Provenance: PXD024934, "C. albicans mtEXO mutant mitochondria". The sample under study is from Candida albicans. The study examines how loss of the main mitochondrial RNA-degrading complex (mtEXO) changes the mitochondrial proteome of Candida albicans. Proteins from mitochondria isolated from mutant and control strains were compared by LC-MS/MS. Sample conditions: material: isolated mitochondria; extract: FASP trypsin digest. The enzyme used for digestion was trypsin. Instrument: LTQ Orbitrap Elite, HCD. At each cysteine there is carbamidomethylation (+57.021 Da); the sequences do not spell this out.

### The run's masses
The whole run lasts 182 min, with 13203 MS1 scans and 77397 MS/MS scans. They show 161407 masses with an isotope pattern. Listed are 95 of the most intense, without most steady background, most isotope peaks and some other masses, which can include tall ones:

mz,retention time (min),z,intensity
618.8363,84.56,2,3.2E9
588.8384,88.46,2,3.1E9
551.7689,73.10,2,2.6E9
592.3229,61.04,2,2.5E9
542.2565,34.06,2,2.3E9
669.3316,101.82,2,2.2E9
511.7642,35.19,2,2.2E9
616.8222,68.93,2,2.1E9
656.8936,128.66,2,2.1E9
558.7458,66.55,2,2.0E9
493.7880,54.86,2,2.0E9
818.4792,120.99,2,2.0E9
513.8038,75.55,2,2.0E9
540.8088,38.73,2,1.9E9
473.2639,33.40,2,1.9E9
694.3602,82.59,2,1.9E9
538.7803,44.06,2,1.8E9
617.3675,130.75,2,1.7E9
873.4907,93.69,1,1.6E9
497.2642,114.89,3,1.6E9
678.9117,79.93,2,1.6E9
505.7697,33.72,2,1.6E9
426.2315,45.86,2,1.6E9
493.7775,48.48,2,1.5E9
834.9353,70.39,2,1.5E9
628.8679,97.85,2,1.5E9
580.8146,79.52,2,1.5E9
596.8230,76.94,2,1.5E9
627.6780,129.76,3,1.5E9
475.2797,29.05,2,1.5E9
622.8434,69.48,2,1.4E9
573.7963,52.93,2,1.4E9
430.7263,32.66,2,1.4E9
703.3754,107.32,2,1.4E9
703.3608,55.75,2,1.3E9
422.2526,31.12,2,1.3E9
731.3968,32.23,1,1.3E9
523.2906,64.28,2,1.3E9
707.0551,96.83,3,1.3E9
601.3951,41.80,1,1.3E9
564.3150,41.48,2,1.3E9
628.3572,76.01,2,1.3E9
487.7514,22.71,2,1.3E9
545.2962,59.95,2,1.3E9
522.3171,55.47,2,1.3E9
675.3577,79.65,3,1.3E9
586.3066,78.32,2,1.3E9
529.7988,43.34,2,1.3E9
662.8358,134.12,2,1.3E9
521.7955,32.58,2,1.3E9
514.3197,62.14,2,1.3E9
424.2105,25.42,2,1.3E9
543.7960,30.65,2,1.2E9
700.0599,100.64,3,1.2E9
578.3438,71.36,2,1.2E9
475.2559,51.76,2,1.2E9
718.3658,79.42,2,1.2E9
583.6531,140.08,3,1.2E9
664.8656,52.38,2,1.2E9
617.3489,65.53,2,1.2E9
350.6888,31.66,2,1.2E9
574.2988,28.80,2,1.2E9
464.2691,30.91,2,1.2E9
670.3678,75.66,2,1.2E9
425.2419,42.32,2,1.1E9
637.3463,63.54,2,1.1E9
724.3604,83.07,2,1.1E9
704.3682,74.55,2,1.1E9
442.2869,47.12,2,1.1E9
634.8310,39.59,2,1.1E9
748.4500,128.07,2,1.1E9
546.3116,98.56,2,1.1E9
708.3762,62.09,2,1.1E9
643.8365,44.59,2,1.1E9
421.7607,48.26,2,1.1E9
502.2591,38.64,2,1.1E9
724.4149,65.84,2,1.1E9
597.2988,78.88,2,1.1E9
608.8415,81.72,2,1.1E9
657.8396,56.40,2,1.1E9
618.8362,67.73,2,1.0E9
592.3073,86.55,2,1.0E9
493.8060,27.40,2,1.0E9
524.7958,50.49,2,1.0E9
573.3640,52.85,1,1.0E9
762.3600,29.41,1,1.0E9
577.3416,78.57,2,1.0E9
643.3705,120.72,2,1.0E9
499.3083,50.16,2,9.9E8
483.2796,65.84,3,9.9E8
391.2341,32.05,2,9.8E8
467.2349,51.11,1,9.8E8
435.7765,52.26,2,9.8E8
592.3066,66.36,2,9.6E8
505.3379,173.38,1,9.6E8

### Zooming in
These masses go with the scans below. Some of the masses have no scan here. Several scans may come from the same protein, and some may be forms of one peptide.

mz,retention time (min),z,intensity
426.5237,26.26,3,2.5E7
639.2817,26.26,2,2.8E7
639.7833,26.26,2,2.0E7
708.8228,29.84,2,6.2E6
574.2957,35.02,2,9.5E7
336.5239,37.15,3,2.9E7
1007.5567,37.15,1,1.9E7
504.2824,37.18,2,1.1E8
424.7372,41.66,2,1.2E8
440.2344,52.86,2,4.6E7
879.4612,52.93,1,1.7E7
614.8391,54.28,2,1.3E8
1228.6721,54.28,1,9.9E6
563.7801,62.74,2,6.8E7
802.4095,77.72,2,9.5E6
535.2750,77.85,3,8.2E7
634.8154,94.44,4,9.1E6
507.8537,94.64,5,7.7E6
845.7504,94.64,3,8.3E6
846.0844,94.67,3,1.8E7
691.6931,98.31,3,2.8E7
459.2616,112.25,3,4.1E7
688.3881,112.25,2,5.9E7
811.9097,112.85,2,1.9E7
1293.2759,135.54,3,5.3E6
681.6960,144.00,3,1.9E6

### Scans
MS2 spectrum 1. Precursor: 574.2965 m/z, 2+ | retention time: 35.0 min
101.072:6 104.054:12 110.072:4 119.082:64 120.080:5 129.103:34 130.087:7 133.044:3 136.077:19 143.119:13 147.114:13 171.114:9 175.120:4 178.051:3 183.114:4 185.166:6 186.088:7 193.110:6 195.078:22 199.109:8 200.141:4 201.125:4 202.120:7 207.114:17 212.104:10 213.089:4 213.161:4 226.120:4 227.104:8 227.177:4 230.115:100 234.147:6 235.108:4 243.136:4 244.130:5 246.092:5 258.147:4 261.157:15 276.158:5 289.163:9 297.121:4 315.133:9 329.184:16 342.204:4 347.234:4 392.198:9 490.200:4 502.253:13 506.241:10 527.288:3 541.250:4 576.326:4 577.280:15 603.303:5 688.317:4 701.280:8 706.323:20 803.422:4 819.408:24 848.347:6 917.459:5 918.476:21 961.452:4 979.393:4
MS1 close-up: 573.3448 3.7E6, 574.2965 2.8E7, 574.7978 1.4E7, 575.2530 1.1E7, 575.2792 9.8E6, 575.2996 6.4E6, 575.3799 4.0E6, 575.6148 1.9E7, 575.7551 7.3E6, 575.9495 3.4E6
ID: TQVIEANMNK
Estimated confidence: confident, 99%
Assigned peaks: {"imm Q": 101.072, "imm M": 104.054, "y1-H2O": 129.103, "y1-NH3": 130.087, "y1": 147.114, "int(VI-CO)": 185.166, "int(AN)": 186.088, "a2": 202.120, "b2-H2O": 212.104, "b2-NH3": 213.089, "int(VI)": 213.161, "b2": 230.115, "int(IE)": 243.136, "y2-NH3": 244.130, "int(NM)": 246.092, "y2": 261.157, "int(EAN-H2O)": 297.121, "int(EAN)": 315.133, "b3": 329.184, "int(VIE)": 342.204, "y3": 392.198, "y4": 506.241, "y5": 577.280, "y6-H2O": 688.317, "y6": 706.323, "y7": 819.408, "y8": 918.476}

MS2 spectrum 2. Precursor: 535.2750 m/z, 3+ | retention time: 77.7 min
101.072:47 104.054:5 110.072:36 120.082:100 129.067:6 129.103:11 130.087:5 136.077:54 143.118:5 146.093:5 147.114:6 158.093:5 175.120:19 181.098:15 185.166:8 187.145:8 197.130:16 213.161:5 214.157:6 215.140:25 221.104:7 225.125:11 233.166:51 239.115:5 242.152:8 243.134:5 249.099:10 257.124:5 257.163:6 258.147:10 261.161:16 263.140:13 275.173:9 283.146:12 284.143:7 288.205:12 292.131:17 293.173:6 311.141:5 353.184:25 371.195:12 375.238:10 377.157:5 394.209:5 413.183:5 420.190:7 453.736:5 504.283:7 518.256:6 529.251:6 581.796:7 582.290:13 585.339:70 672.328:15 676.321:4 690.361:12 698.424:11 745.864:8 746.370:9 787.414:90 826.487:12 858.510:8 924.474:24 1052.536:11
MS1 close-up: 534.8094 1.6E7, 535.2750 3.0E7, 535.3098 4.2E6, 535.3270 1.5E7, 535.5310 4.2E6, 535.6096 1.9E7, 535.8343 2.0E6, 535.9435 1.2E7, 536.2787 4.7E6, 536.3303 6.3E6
ID: IFYQQHPWELSR
Estimated confidence: confident, 99%
Assigned peaks: {"imm Q": 101.072, "imm H": 110.072, "imm F": 120.082, "imm Y": 136.077, "y1-NH3": 158.093, "y1": 175.120, "int(EL-CO)": 215.140, "int(EL-H2O)": 225.125, "a2": 233.166, "int(EL)": 243.134, "int(QQ)": 257.124, "b2": 261.161, "int(FY-CO)": 283.146, "int(PW)": 284.143, "int(YQ)": 292.131, "int(FY)": 311.141, "y3": 375.238, "y6++": 394.209, "int(PWE)": 413.183, "int(YQQ)": 420.190, "y7-H2O++": 453.736, "y4": 504.283, "y8-NH3++": 518.256, "y9-H2O++": 581.796, "y9-NH3++": 582.290, "y10++": 672.328, "y5": 690.361, "y11++": 745.864, "y11++ isotope": 746.370, "y6": 787.414, "y7": 924.474, "y8": 1052.536}

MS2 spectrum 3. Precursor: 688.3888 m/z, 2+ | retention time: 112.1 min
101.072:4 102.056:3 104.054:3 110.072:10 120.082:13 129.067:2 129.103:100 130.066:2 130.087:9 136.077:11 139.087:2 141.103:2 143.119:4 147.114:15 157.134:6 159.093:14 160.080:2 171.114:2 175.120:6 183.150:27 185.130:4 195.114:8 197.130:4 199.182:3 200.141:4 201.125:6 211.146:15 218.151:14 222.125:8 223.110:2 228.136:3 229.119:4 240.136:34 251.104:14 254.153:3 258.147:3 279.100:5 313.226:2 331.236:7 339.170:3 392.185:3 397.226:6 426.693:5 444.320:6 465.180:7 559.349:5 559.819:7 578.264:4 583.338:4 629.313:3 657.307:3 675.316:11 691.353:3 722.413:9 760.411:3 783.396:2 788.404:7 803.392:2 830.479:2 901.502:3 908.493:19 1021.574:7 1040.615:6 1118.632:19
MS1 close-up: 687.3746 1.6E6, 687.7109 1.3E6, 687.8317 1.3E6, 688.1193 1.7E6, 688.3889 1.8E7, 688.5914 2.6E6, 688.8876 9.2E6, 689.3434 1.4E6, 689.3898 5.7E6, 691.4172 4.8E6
ID: EKPLWYDIIAK
Estimated confidence: confident, 99%
Assigned peaks: {"a1": 102.056, "y1-H2O": 129.103, "y1-NH3": 130.087, "imm Y": 136.077, "y1": 147.114, "imm W": 159.093, "y2-H2O": 200.141, "y2-NH3": 201.125, "y2": 218.151, "b2-H2O": 240.136, "b2": 258.147, "y3-H2O": 313.226, "y3": 331.236, "int(YDI)": 392.185, "int(PLW)": 397.226, "y4": 444.320, "int(WYD)": 465.180, "y5": 559.349, "y9++": 559.819, "int(LWYD)": 578.264, "int(PLWYD)": 675.316, "y6": 722.413, "int(PLWYDI)": 788.404, "y7": 908.493, "y8": 1021.574, "y9": 1118.632}

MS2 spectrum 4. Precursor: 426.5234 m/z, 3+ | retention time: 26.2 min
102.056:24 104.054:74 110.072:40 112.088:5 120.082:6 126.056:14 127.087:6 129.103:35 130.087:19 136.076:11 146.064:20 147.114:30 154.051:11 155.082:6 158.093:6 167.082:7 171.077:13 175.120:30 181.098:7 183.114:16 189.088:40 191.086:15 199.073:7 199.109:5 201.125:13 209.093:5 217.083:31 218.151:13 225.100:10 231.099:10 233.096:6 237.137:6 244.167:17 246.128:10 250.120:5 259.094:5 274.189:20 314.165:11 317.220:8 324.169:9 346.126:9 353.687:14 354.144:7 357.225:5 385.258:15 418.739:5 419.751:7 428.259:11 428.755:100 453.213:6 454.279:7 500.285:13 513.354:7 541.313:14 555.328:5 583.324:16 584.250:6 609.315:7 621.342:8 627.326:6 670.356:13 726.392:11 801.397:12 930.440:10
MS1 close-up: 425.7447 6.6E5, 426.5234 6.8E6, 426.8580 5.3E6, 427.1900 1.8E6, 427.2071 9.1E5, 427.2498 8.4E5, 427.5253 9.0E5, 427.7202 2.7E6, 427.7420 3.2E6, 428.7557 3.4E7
ID: MSEEMESHVAK
Estimated confidence: confident, 99%
Assigned peaks: {"imm E": 102.056, "imm M": 104.054, "imm H": 110.072, "y1-H2O": 129.103, "y1-NH3": 130.087, "y1": 147.114, "a2": 191.086, "y2-NH3": 201.125, "y2": 218.151, "y3": 317.220, "int(SHV)": 324.169, "int(SEE)": 346.126, "int(ESH)": 354.144, "int(ESHV)": 453.213, "y4": 454.279, "y5": 541.313, "y6": 670.356, "y7": 801.397, "y8": 930.440}

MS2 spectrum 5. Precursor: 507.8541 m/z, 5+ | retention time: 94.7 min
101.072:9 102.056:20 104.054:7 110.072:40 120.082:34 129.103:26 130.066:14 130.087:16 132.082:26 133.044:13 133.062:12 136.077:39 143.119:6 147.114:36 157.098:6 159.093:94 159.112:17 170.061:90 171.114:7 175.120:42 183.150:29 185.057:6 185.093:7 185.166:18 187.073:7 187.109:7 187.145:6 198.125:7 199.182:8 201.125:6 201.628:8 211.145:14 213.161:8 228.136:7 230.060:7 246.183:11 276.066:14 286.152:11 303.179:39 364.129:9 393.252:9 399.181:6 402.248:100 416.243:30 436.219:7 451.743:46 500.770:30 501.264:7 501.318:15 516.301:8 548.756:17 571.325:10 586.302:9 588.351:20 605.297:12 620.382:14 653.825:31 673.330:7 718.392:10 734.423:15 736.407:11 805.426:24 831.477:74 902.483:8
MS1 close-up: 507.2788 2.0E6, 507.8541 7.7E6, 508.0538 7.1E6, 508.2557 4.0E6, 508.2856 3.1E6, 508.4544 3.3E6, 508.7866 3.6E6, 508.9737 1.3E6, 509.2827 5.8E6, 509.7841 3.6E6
ID: CDWSHMLQLHKPLDGESVVQR
Estimated confidence: fairly confident, 90%
Assigned peaks: {"imm Q": 101.072, "imm E": 102.056, "imm M": 104.054, "imm H": 110.072, "a1": 133.044, "imm W": 159.093, "y1": 175.120, "y3++": 201.628, "b2": 276.066, "y2-NH3": 286.152, "y2": 303.179, "y3": 402.248, "y8-H2O++": 436.219, "y4": 501.318, "y5-NH3": 571.325, "y5": 588.351}

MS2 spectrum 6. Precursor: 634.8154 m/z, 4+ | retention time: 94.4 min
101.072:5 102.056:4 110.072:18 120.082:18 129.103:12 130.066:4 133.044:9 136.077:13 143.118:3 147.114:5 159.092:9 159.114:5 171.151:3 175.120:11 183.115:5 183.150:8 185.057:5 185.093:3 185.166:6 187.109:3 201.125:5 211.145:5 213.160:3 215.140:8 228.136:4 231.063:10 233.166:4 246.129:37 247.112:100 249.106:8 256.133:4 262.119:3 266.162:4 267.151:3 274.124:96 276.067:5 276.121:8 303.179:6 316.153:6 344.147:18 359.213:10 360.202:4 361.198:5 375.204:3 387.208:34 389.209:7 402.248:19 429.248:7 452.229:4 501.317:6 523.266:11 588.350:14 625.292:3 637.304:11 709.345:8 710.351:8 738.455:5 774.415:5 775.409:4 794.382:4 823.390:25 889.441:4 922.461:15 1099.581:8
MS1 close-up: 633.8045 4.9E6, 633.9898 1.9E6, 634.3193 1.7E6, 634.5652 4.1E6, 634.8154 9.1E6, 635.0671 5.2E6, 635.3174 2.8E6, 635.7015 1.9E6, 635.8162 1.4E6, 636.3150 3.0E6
ID: CDWSHMLQLHKPLDGESVVQR selected as M+1
Estimated confidence: fairly confident, 90%
Assigned peaks: {"imm Q": 101.072, "imm E": 102.056, "imm H": 110.072, "a1": 133.044, "imm W": 159.092, "y1": 175.120, "b2": 276.067, "y2": 303.179, "y3": 402.248, "y4": 501.317, "y5": 588.350, "y7": 774.415, "y8": 889.441, "y10": 1099.581}

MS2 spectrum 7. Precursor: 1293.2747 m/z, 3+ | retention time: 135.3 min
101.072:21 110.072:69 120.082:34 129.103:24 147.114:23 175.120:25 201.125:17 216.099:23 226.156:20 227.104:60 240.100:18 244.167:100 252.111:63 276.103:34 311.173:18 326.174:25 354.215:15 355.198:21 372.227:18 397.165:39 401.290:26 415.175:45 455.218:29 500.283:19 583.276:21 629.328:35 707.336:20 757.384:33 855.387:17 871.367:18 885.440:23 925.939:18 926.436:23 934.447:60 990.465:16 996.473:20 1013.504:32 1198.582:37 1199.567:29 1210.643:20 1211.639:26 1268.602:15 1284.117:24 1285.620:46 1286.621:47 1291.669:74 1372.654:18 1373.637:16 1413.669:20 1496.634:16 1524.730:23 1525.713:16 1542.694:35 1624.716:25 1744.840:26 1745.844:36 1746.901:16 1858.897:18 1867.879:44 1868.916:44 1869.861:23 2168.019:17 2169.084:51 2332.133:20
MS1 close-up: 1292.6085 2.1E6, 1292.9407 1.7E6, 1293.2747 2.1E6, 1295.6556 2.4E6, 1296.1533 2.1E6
ID: SQSSLFEDLLSNDNLQSEPEVEQSGQQQQQEQPK selected as M+3
Estimated confidence: leaning, 65%
Other possibilities: SQSSLFEDLLSNDN(+0.98)LQSEPEVEQSGQQQQQEQPK selected as M+2 [doubtful, 10%]; SQSSLFEDLLSN(+0.98)DNLQSEPEVEQSGQQQQQEQPK selected as M+2 [doubtful, 10%]
Assigned peaks for the first candidate: {"imm Q": 101.072, "imm F": 120.082, "y1-H2O": 129.103, "y1": 147.114, "b2": 216.099, "y2-H2O": 226.156, "y2": 244.167, "int(PEV)": 326.174, "y3-H2O": 354.215, "y3-NH3": 355.198, "y3": 372.227, "int(EPEV)": 455.218, "int(PEVEQ)": 583.276, "y5": 629.328, "y12++": 707.336, "y6": 757.384, "y7": 885.440, "y16-NH3++": 925.939, "y16-NH3++ isotope": 926.436, "y16++": 934.447, "y17-NH3++": 990.465, "y8-NH3": 996.473, "y8": 1013.504, "y10": 1198.582, "y11-NH3": 1268.602, "y11": 1285.620, "y11 isotope": 1286.621, "y12": 1413.669, "y13-H2O": 1524.730, "y13-NH3": 1525.713, "y13": 1542.694, "y16": 1867.879}

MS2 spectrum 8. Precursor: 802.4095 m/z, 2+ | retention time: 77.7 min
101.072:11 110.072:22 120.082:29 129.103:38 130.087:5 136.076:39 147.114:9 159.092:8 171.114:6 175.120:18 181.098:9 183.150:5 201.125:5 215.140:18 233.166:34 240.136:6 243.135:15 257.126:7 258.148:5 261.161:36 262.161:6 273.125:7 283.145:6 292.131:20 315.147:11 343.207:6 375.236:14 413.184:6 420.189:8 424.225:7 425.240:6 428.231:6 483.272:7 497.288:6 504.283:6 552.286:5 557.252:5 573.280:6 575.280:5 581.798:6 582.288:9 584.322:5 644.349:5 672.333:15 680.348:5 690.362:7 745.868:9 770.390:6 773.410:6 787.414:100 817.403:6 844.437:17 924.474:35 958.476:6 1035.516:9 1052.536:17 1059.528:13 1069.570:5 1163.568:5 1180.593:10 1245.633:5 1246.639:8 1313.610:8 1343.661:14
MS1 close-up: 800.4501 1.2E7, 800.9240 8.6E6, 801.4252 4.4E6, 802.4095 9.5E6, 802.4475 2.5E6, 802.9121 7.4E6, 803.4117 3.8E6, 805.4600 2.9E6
The same neutral mass as scan 2, in a different charge state and at about the same time. The peaks in common include scan 2's y3, y4, y5, y6, y7, y8, y10++ and y11++.
ID: IFYQQHPWELSR
Estimated confidence: confident, 99%
Assigned peaks: {"imm Q": 101.072, "imm H": 110.072, "imm F": 120.082, "imm Y": 136.076, "imm W": 159.092, "y1": 175.120, "int(LS)": 201.125, "int(EL-CO)": 215.140, "a2": 233.166, "int(EL)": 243.135, "int(QQ)": 257.126, "b2": 261.161, "int(YQ)": 292.131, "y3": 375.236, "int(PWE)": 413.184, "int(YQQ)": 420.189, "b3": 424.225, "y4": 504.283, "b4": 552.286, "int(YQQH)": 557.252, "y9-H2O++": 581.798, "y9-NH3++": 582.288, "y10++": 672.333, "b5": 680.348, "y5": 690.362, "y11++": 745.868, "y6-NH3": 770.390, "y6": 787.414, "b6": 817.403, "y7": 924.474, "y8-NH3": 1035.516, "y8": 1052.536, "y9-NH3": 1163.568, "y9": 1180.593, "y10": 1343.661}

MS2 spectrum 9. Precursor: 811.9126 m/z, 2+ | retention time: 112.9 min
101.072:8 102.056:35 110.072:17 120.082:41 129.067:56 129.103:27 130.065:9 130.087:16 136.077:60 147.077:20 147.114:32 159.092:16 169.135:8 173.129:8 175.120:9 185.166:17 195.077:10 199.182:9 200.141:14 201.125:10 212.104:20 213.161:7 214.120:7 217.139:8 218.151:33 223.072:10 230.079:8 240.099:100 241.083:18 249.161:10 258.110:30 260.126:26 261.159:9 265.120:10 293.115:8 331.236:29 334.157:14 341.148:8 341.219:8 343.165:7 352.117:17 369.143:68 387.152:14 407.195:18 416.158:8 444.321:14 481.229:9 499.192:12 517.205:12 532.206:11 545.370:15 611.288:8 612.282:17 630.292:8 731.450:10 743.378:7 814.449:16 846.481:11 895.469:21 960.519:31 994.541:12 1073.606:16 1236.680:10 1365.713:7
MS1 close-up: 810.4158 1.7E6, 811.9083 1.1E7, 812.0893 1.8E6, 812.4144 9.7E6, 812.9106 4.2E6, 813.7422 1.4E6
ID: EQEYINDWTIIAK
Estimated confidence: confident, 99%
Assigned peaks: {"imm Q": 101.072, "a1": 102.056, "y1-H2O": 129.103, "y1-NH3": 130.087, "imm Y": 136.077, "y1": 147.114, "imm W": 159.092, "y2-H2O": 200.141, "y2-NH3": 201.125, "y2": 218.151, "int(ND)": 230.079, "b2-H2O": 240.099, "b2-NH3": 241.083, "b2": 258.110, "int(EY-CO)": 265.120, "int(EY)": 293.115, "y3": 331.236, "int(IND)": 343.165, "b3-H2O": 369.143, "b3": 387.152, "int(NDW)": 416.158, "y4": 444.321, "int(NDWT)": 517.205, "b4-H2O": 532.206, "y5": 545.370, "y6": 731.450, "y7": 846.481, "y8": 960.519, "y9": 1073.606, "y10": 1236.680, "y11": 1365.713}

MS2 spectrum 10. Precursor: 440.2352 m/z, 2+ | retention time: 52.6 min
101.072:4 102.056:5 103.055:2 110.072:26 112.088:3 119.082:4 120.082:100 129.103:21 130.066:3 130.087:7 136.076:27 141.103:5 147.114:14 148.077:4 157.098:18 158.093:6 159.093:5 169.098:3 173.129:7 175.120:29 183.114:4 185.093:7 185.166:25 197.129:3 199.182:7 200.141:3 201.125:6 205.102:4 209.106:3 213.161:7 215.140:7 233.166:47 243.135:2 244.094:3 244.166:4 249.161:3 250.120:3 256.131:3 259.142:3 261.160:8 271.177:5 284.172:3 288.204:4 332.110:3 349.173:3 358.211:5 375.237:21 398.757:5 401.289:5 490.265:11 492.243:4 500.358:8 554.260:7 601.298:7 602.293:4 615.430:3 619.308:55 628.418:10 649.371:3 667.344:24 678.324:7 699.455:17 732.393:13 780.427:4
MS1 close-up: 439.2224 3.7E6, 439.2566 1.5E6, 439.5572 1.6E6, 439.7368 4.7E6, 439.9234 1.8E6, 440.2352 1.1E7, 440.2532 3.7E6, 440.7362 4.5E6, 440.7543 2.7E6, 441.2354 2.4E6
ID: FIEDSLR
Estimated confidence: confident, 98%
Assigned peaks: {"imm E": 102.056, "imm R-NH3": 112.088, "imm F": 120.082, "y1-NH3": 158.093, "int(SL-CO)": 173.129, "y1": 175.120, "int(SL-H2O)": 183.114, "int(SL)": 201.125, "int(IE-CO)": 215.140, "a2": 233.166, "int(IE)": 243.135, "b2": 261.160, "y2-NH3": 271.177, "y2": 288.204, "int(EDS)": 332.110, "y3-NH3": 358.211, "y3": 375.237, "y4": 490.265, "y5-H2O": 601.298, "y5": 619.308, "y6": 732.393}

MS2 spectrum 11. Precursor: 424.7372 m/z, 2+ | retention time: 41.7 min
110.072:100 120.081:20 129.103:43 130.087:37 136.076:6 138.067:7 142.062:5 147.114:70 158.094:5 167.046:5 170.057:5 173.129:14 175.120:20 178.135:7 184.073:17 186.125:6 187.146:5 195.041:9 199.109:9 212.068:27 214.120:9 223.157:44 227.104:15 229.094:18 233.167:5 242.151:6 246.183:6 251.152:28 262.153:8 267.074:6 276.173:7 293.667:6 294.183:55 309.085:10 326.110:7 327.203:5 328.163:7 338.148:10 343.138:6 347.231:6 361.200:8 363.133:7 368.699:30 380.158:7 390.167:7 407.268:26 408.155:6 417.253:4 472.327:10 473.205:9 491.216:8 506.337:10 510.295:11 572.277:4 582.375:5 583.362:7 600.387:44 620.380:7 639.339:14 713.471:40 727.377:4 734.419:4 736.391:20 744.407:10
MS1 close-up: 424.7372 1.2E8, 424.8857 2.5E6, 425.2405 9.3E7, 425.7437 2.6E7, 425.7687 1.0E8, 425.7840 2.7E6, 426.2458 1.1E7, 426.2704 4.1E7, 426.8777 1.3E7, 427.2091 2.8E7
ID: NNNVLFK
Estimated confidence: confident, 99%
Assigned peaks: {"imm F": 120.081, "y1-H2O": 129.103, "y1-NH3": 130.087, "y1": 147.114, "b2-NH3": 212.068, "b2": 229.094, "y2-H2O": 276.173, "y2": 294.183, "b3-NH3": 326.110, "int(NVL)": 327.203, "int(NNV)": 328.163, "b3": 343.138, "y3": 407.268, "y4": 506.337, "y5": 620.380, "y6": 734.419}
Probable co-eluting peptide: LPEYTVK (2+), giving y2 246.183, y3 347.231, y4 510.295, y5 639.339, y6 736.391

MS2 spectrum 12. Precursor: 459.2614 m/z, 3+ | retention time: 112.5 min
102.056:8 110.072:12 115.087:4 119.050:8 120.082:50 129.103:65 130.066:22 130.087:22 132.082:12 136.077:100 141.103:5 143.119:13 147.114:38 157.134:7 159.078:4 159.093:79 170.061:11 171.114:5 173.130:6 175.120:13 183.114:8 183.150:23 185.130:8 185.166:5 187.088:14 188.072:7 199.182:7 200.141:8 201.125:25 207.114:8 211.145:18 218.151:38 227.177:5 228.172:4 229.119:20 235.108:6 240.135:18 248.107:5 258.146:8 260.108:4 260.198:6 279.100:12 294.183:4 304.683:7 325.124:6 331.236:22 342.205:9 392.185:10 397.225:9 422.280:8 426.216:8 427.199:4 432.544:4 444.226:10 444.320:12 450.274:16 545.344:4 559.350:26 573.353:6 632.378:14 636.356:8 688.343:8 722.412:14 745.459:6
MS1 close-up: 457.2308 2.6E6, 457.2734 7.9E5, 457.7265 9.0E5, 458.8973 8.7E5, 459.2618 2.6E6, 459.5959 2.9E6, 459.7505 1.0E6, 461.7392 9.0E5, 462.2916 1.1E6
Same neutral mass as scan 3, in a different charge state and at about the same time. The peaks in common include scan 3's b2, y1, y2, y3, y4, y5 and y6.
ID: EKPLWYDIIAK
Estimated confidence: confident, 99%
Assigned peaks: {"a1": 102.056, "y1-H2O": 129.103, "y1-NH3": 130.087, "imm Y": 136.077, "y1": 147.114, "int(IA-CO)": 157.134, "imm W": 159.093, "int(PL-CO)": 183.150, "int(IA)": 185.130, "int(II-CO)": 199.182, "y2-H2O": 200.141, "y2-NH3": 201.125, "int(PL)": 211.145, "y2": 218.151, "int(II)": 227.177, "int(DI)": 229.119, "b2-H2O": 240.135, "b2": 258.146, "int(YD)": 279.100, "y3": 331.236, "int(DII)": 342.205, "int(YDI)": 392.185, "int(PLW)": 397.225, "y4": 444.320, "b4-H2O": 450.274, "y5": 559.350, "b5-H2O": 636.356, "y6": 722.412}

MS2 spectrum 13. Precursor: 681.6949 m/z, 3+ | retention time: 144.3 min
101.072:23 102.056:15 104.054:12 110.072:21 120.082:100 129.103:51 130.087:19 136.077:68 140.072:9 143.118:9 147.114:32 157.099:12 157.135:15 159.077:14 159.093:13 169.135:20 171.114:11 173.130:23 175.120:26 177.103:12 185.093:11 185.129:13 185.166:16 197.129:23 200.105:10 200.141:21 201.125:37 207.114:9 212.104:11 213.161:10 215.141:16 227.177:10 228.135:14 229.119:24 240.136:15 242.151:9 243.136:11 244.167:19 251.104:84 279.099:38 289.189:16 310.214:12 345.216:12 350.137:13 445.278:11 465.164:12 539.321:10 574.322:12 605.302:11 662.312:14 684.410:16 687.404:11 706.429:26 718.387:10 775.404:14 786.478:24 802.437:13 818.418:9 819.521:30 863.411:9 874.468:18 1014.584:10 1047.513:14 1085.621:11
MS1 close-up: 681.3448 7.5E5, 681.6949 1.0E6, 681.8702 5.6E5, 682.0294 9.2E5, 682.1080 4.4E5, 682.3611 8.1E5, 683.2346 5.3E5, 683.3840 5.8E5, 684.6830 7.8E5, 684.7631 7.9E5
ID: not identified

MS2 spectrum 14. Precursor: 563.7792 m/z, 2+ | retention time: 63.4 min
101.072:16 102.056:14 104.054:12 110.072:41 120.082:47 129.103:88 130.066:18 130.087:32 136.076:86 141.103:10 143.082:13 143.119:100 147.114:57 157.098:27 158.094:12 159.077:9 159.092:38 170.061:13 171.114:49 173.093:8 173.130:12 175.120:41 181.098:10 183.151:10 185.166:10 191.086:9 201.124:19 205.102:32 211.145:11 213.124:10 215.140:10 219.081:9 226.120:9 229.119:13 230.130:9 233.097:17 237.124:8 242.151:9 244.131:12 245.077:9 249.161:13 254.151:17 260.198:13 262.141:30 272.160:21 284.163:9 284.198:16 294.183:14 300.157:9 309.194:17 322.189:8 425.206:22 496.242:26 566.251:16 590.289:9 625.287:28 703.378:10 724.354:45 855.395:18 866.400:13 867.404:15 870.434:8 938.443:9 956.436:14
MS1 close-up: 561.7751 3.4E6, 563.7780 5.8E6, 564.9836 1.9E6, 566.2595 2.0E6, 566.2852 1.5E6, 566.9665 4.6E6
ID: GLTMVEAYDK
Estimated confidence: confident, 99%
Assigned peaks: {"imm E": 102.056, "imm M": 104.054, "y1-H2O": 129.103, "y1-NH3": 130.087, "imm Y": 136.076, "a2": 143.119, "y1": 147.114, "b2": 171.114, "int(VE-CO)": 201.124, "int(TM-CO)": 205.102, "int(LT)": 215.140, "int(VE)": 229.119, "int(TM)": 233.097, "y2-H2O": 244.131, "b3-H2O": 254.151, "y2": 262.141, "b3": 272.160, "int(VEA)": 300.157, "y3": 425.206, "y4": 496.242, "y5": 625.287, "y6": 724.354, "y7": 855.395, "y8": 956.436}

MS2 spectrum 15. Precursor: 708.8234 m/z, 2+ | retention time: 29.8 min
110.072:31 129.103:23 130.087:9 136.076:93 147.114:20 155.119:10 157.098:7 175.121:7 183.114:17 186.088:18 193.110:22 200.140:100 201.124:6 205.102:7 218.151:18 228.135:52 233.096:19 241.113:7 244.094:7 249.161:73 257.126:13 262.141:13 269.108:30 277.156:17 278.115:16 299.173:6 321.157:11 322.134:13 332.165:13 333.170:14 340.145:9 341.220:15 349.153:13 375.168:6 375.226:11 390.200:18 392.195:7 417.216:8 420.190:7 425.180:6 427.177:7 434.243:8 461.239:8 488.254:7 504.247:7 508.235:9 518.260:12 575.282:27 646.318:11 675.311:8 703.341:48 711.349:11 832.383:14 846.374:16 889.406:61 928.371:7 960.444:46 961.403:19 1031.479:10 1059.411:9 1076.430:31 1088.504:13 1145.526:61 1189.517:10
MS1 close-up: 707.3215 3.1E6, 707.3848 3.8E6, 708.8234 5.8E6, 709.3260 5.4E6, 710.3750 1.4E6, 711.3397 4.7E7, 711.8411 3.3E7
ID: NLIDN(+0.98)GNGNNNEK
Estimated confidence: fairly confident, 95%
Assigned peaks: {"y1-H2O": 129.103, "y1-NH3": 130.087, "y1": 147.114, "a2": 200.140, "b2": 228.135, "b3": 341.220, "y3": 390.200, "y4": 504.247, "y6": 675.311, "y8": 846.374, "y9": 961.403, "y10-NH3": 1059.411, "y10": 1076.430, "y11": 1189.517}

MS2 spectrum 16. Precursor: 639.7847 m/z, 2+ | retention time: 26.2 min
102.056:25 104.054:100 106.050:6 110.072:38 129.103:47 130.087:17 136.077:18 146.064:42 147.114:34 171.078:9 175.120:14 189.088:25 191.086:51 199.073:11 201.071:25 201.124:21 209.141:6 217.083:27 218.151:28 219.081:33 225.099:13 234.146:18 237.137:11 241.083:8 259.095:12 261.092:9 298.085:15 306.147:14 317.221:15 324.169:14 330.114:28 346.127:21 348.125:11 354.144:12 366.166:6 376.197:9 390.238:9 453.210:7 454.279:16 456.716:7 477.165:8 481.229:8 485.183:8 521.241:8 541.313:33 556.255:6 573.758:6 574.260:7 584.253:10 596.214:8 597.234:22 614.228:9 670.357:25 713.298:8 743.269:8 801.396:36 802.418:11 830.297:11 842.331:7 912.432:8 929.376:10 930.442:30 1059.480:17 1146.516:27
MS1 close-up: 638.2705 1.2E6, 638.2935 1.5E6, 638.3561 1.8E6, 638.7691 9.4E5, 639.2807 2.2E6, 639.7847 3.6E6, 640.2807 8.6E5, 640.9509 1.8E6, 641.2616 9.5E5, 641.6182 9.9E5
ID: MSEEMESHVAK selected as M+1
Estimated confidence: confident, 99%
Assigned peaks: {"imm E": 102.056, "imm M": 104.054, "imm H": 110.072, "y1-H2O": 129.103, "y1-NH3": 130.087, "y1": 147.114, "int(SE-CO)": 189.088, "a2": 191.086, "int(SE-H2O)": 199.073, "b2-H2O": 201.071, "y2-NH3": 201.124, "int(HV-CO)": 209.141, "int(SE)": 217.083, "y2": 218.151, "b2": 219.081, "int(SH)": 225.099, "int(HV)": 237.137, "int(EE-H2O)": 241.083, "int(EE)": 259.095, "int(EM)": 261.092, "y3": 317.221, "int(SHV)": 324.169, "b3-H2O": 330.114, "int(SEE)": 346.127, "b3": 348.125, "int(ESH)": 354.144, "int(ESHV)": 453.210, "y4": 454.279, "y8-H2O++": 456.716, "b4": 477.165, "int(MESH)": 485.183, "y9-H2O++": 521.241, "y5": 541.313, "y10++": 573.758, "y10++ isotope": 574.260, "y6": 670.357, "y7": 801.396, "y8-H2O": 912.432, "y8": 930.442, "y9": 1059.480, "y10": 1146.516}

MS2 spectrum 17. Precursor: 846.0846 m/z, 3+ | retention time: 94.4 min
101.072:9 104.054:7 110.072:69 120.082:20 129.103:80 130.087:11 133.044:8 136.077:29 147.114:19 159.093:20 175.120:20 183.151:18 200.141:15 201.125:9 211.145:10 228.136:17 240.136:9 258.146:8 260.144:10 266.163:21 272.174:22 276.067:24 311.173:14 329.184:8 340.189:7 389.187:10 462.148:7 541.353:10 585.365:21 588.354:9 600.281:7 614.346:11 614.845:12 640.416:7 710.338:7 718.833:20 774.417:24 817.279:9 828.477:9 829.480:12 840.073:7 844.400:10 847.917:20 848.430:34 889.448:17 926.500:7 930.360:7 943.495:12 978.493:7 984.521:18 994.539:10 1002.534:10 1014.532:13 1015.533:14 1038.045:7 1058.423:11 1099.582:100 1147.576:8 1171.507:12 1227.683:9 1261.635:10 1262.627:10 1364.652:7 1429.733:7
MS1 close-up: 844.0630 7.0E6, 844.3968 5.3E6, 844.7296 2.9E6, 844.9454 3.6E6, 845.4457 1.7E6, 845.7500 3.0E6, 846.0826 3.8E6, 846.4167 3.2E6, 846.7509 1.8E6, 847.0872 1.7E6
ID: CDWSHMLQLHKPLDGESVVQR selected as M+1
Estimated confidence: confident, 99%
Assigned peaks: {"imm Q": 101.072, "imm M": 104.054, "imm H": 110.072, "a1": 133.044, "imm W": 159.093, "y1": 175.120, "int(PL-CO)": 183.151, "int(VQ-CO)": 200.141, "int(PL)": 211.145, "int(VQ)": 228.136, "int(HK)": 266.163, "b2": 276.067, "b3": 462.148, "y5": 588.354, "y11++": 614.346, "y11++ isotope": 614.845, "b11++": 718.833, "y7": 774.417, "b6": 817.279, "precursor-NH3+++": 840.073, "y8": 889.448, "b7": 930.360, "y9-H2O": 984.521, "y9": 1002.534, "b8": 1058.423, "y10": 1099.582, "b9": 1171.507, "y11": 1227.683}

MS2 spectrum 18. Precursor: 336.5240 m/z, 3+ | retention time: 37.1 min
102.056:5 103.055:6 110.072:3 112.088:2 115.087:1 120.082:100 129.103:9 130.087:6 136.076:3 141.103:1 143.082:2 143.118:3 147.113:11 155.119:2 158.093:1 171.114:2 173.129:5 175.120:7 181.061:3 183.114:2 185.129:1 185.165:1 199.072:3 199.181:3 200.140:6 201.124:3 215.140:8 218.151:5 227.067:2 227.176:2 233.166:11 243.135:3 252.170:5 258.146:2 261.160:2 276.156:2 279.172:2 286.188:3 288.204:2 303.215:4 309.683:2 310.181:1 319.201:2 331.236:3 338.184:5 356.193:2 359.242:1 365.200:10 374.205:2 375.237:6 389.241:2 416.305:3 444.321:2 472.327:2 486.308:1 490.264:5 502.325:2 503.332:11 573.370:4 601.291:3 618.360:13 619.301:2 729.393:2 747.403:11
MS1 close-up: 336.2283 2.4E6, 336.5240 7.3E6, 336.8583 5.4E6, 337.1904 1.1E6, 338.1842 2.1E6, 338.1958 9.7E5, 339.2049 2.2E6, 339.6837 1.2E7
Relative to scan 10, this peptide measures about 128.09 Da heavier. Shared peaks include scan 10's b2. Shifted by that mass: that scan's y1 to 303.215 (y2 here), y3 to 503.332 (y4 here), y4 to 618.360 (y5 here), y5 to 747.403 (y6 here).
ID: FIEDSLRK
Estimated confidence: confident, 99%
Assigned peaks: {"imm E": 102.056, "imm R-NH3": 112.088, "imm F": 120.082, "y1-H2O": 129.103, "y1-NH3": 130.087, "y1": 147.113, "int(SL-CO)": 173.129, "int(SL-H2O)": 183.114, "y3-NH3++": 200.140, "int(SL)": 201.124, "int(IE-CO)": 215.140, "a2": 233.166, "int(IE)": 243.135, "y4++": 252.170, "b2": 261.160, "y2-NH3": 286.188, "y2": 303.215, "y5++": 309.683, "y6-H2O++": 365.200, "y6++": 374.205, "y4-NH3": 486.308, "y4": 503.332, "y5": 618.360, "y6-H2O": 729.393, "y6": 747.403}

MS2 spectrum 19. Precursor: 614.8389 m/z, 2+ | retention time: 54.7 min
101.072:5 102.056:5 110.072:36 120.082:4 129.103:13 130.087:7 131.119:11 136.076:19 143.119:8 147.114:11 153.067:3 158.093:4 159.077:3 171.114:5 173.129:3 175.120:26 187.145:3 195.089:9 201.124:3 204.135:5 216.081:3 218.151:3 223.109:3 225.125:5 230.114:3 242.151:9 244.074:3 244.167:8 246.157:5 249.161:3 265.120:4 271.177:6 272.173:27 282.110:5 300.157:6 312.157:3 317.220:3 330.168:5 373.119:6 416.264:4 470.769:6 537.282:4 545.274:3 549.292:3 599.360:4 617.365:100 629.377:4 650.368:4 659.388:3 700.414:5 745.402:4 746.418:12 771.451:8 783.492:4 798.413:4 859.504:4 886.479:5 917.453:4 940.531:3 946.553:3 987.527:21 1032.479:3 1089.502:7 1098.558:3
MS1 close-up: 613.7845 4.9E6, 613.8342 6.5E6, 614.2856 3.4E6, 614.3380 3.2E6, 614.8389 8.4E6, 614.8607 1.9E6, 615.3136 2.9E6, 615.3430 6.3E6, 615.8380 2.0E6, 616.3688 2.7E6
ID: IQTDAANVLQR
Estimated confidence: confident, 99%
Assigned peaks: {"imm Q": 101.072, "y1-NH3": 158.093, "y1": 175.120, "b2-NH3": 225.125, "b2": 242.151, "y3": 416.264, "y10-H2O++": 549.292, "y5": 629.377, "y6": 700.414, "y7": 771.451, "y8": 886.479, "y9": 987.527, "y10-NH3": 1098.558}

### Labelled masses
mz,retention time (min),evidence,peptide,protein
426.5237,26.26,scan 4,MSEEMESHVAK,RSM25
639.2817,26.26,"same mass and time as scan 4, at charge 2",MSEEMESHVAK,RSM25
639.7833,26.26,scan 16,MSEEMESHVAK selected as M+1,RSM25
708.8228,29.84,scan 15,NLIDN(+0.98)GNGNNNEK,RSM25
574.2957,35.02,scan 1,TQVIEANMNK,RSM25
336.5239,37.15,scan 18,FIEDSLRK,RSM25
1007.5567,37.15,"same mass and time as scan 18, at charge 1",FIEDSLRK,RSM25
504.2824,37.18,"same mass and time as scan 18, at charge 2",FIEDSLRK,RSM25
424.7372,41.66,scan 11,NNNVLFK,RSM25
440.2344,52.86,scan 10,FIEDSLR,RSM25
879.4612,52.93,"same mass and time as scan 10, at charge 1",FIEDSLR,RSM25
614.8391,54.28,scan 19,IQTDAANVLQR,RSM25
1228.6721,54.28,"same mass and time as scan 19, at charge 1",IQTDAANVLQR,RSM25
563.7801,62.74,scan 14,GLTMVEAYDK,RSM25
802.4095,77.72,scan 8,IFYQQHPWELSR,RSM25
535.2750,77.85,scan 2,IFYQQHPWELSR,RSM25
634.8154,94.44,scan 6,CDWSHMLQLHKPLDGESVVQR selected as M+1,RSM25
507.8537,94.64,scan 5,CDWSHMLQLHKPLDGESVVQR,RSM25
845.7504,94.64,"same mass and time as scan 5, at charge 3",CDWSHMLQLHKPLDGESVVQR,RSM25
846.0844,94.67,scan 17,CDWSHMLQLHKPLDGESVVQR selected as M+1,RSM25
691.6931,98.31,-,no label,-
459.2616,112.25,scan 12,EKPLWYDIIAK,RSM25
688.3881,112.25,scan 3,EKPLWYDIIAK,RSM25
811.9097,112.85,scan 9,EQEYINDWTIIAK,RSM25
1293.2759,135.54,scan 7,SQSSLFEDLLSNDNLQSEPEVEQSGQQQQQEQPK selected as M+3 (uncertain),RSM25
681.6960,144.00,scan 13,no label,-

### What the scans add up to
- Scans 1, 2, 3, 4, 5, 6, 7, 8, 9, 10, 11, 12, 14, 15, 16, 17, 18 and 19: 13 peptides of Small ribosomal subunit protein mS23 (RSM25, Q5AQ57). These scans cover residues 3-13, 25-35, 73-79, 102-121, 124-157, 169-178, 188-198, 220-232, 235-244 and 258-291 of its 295 residues.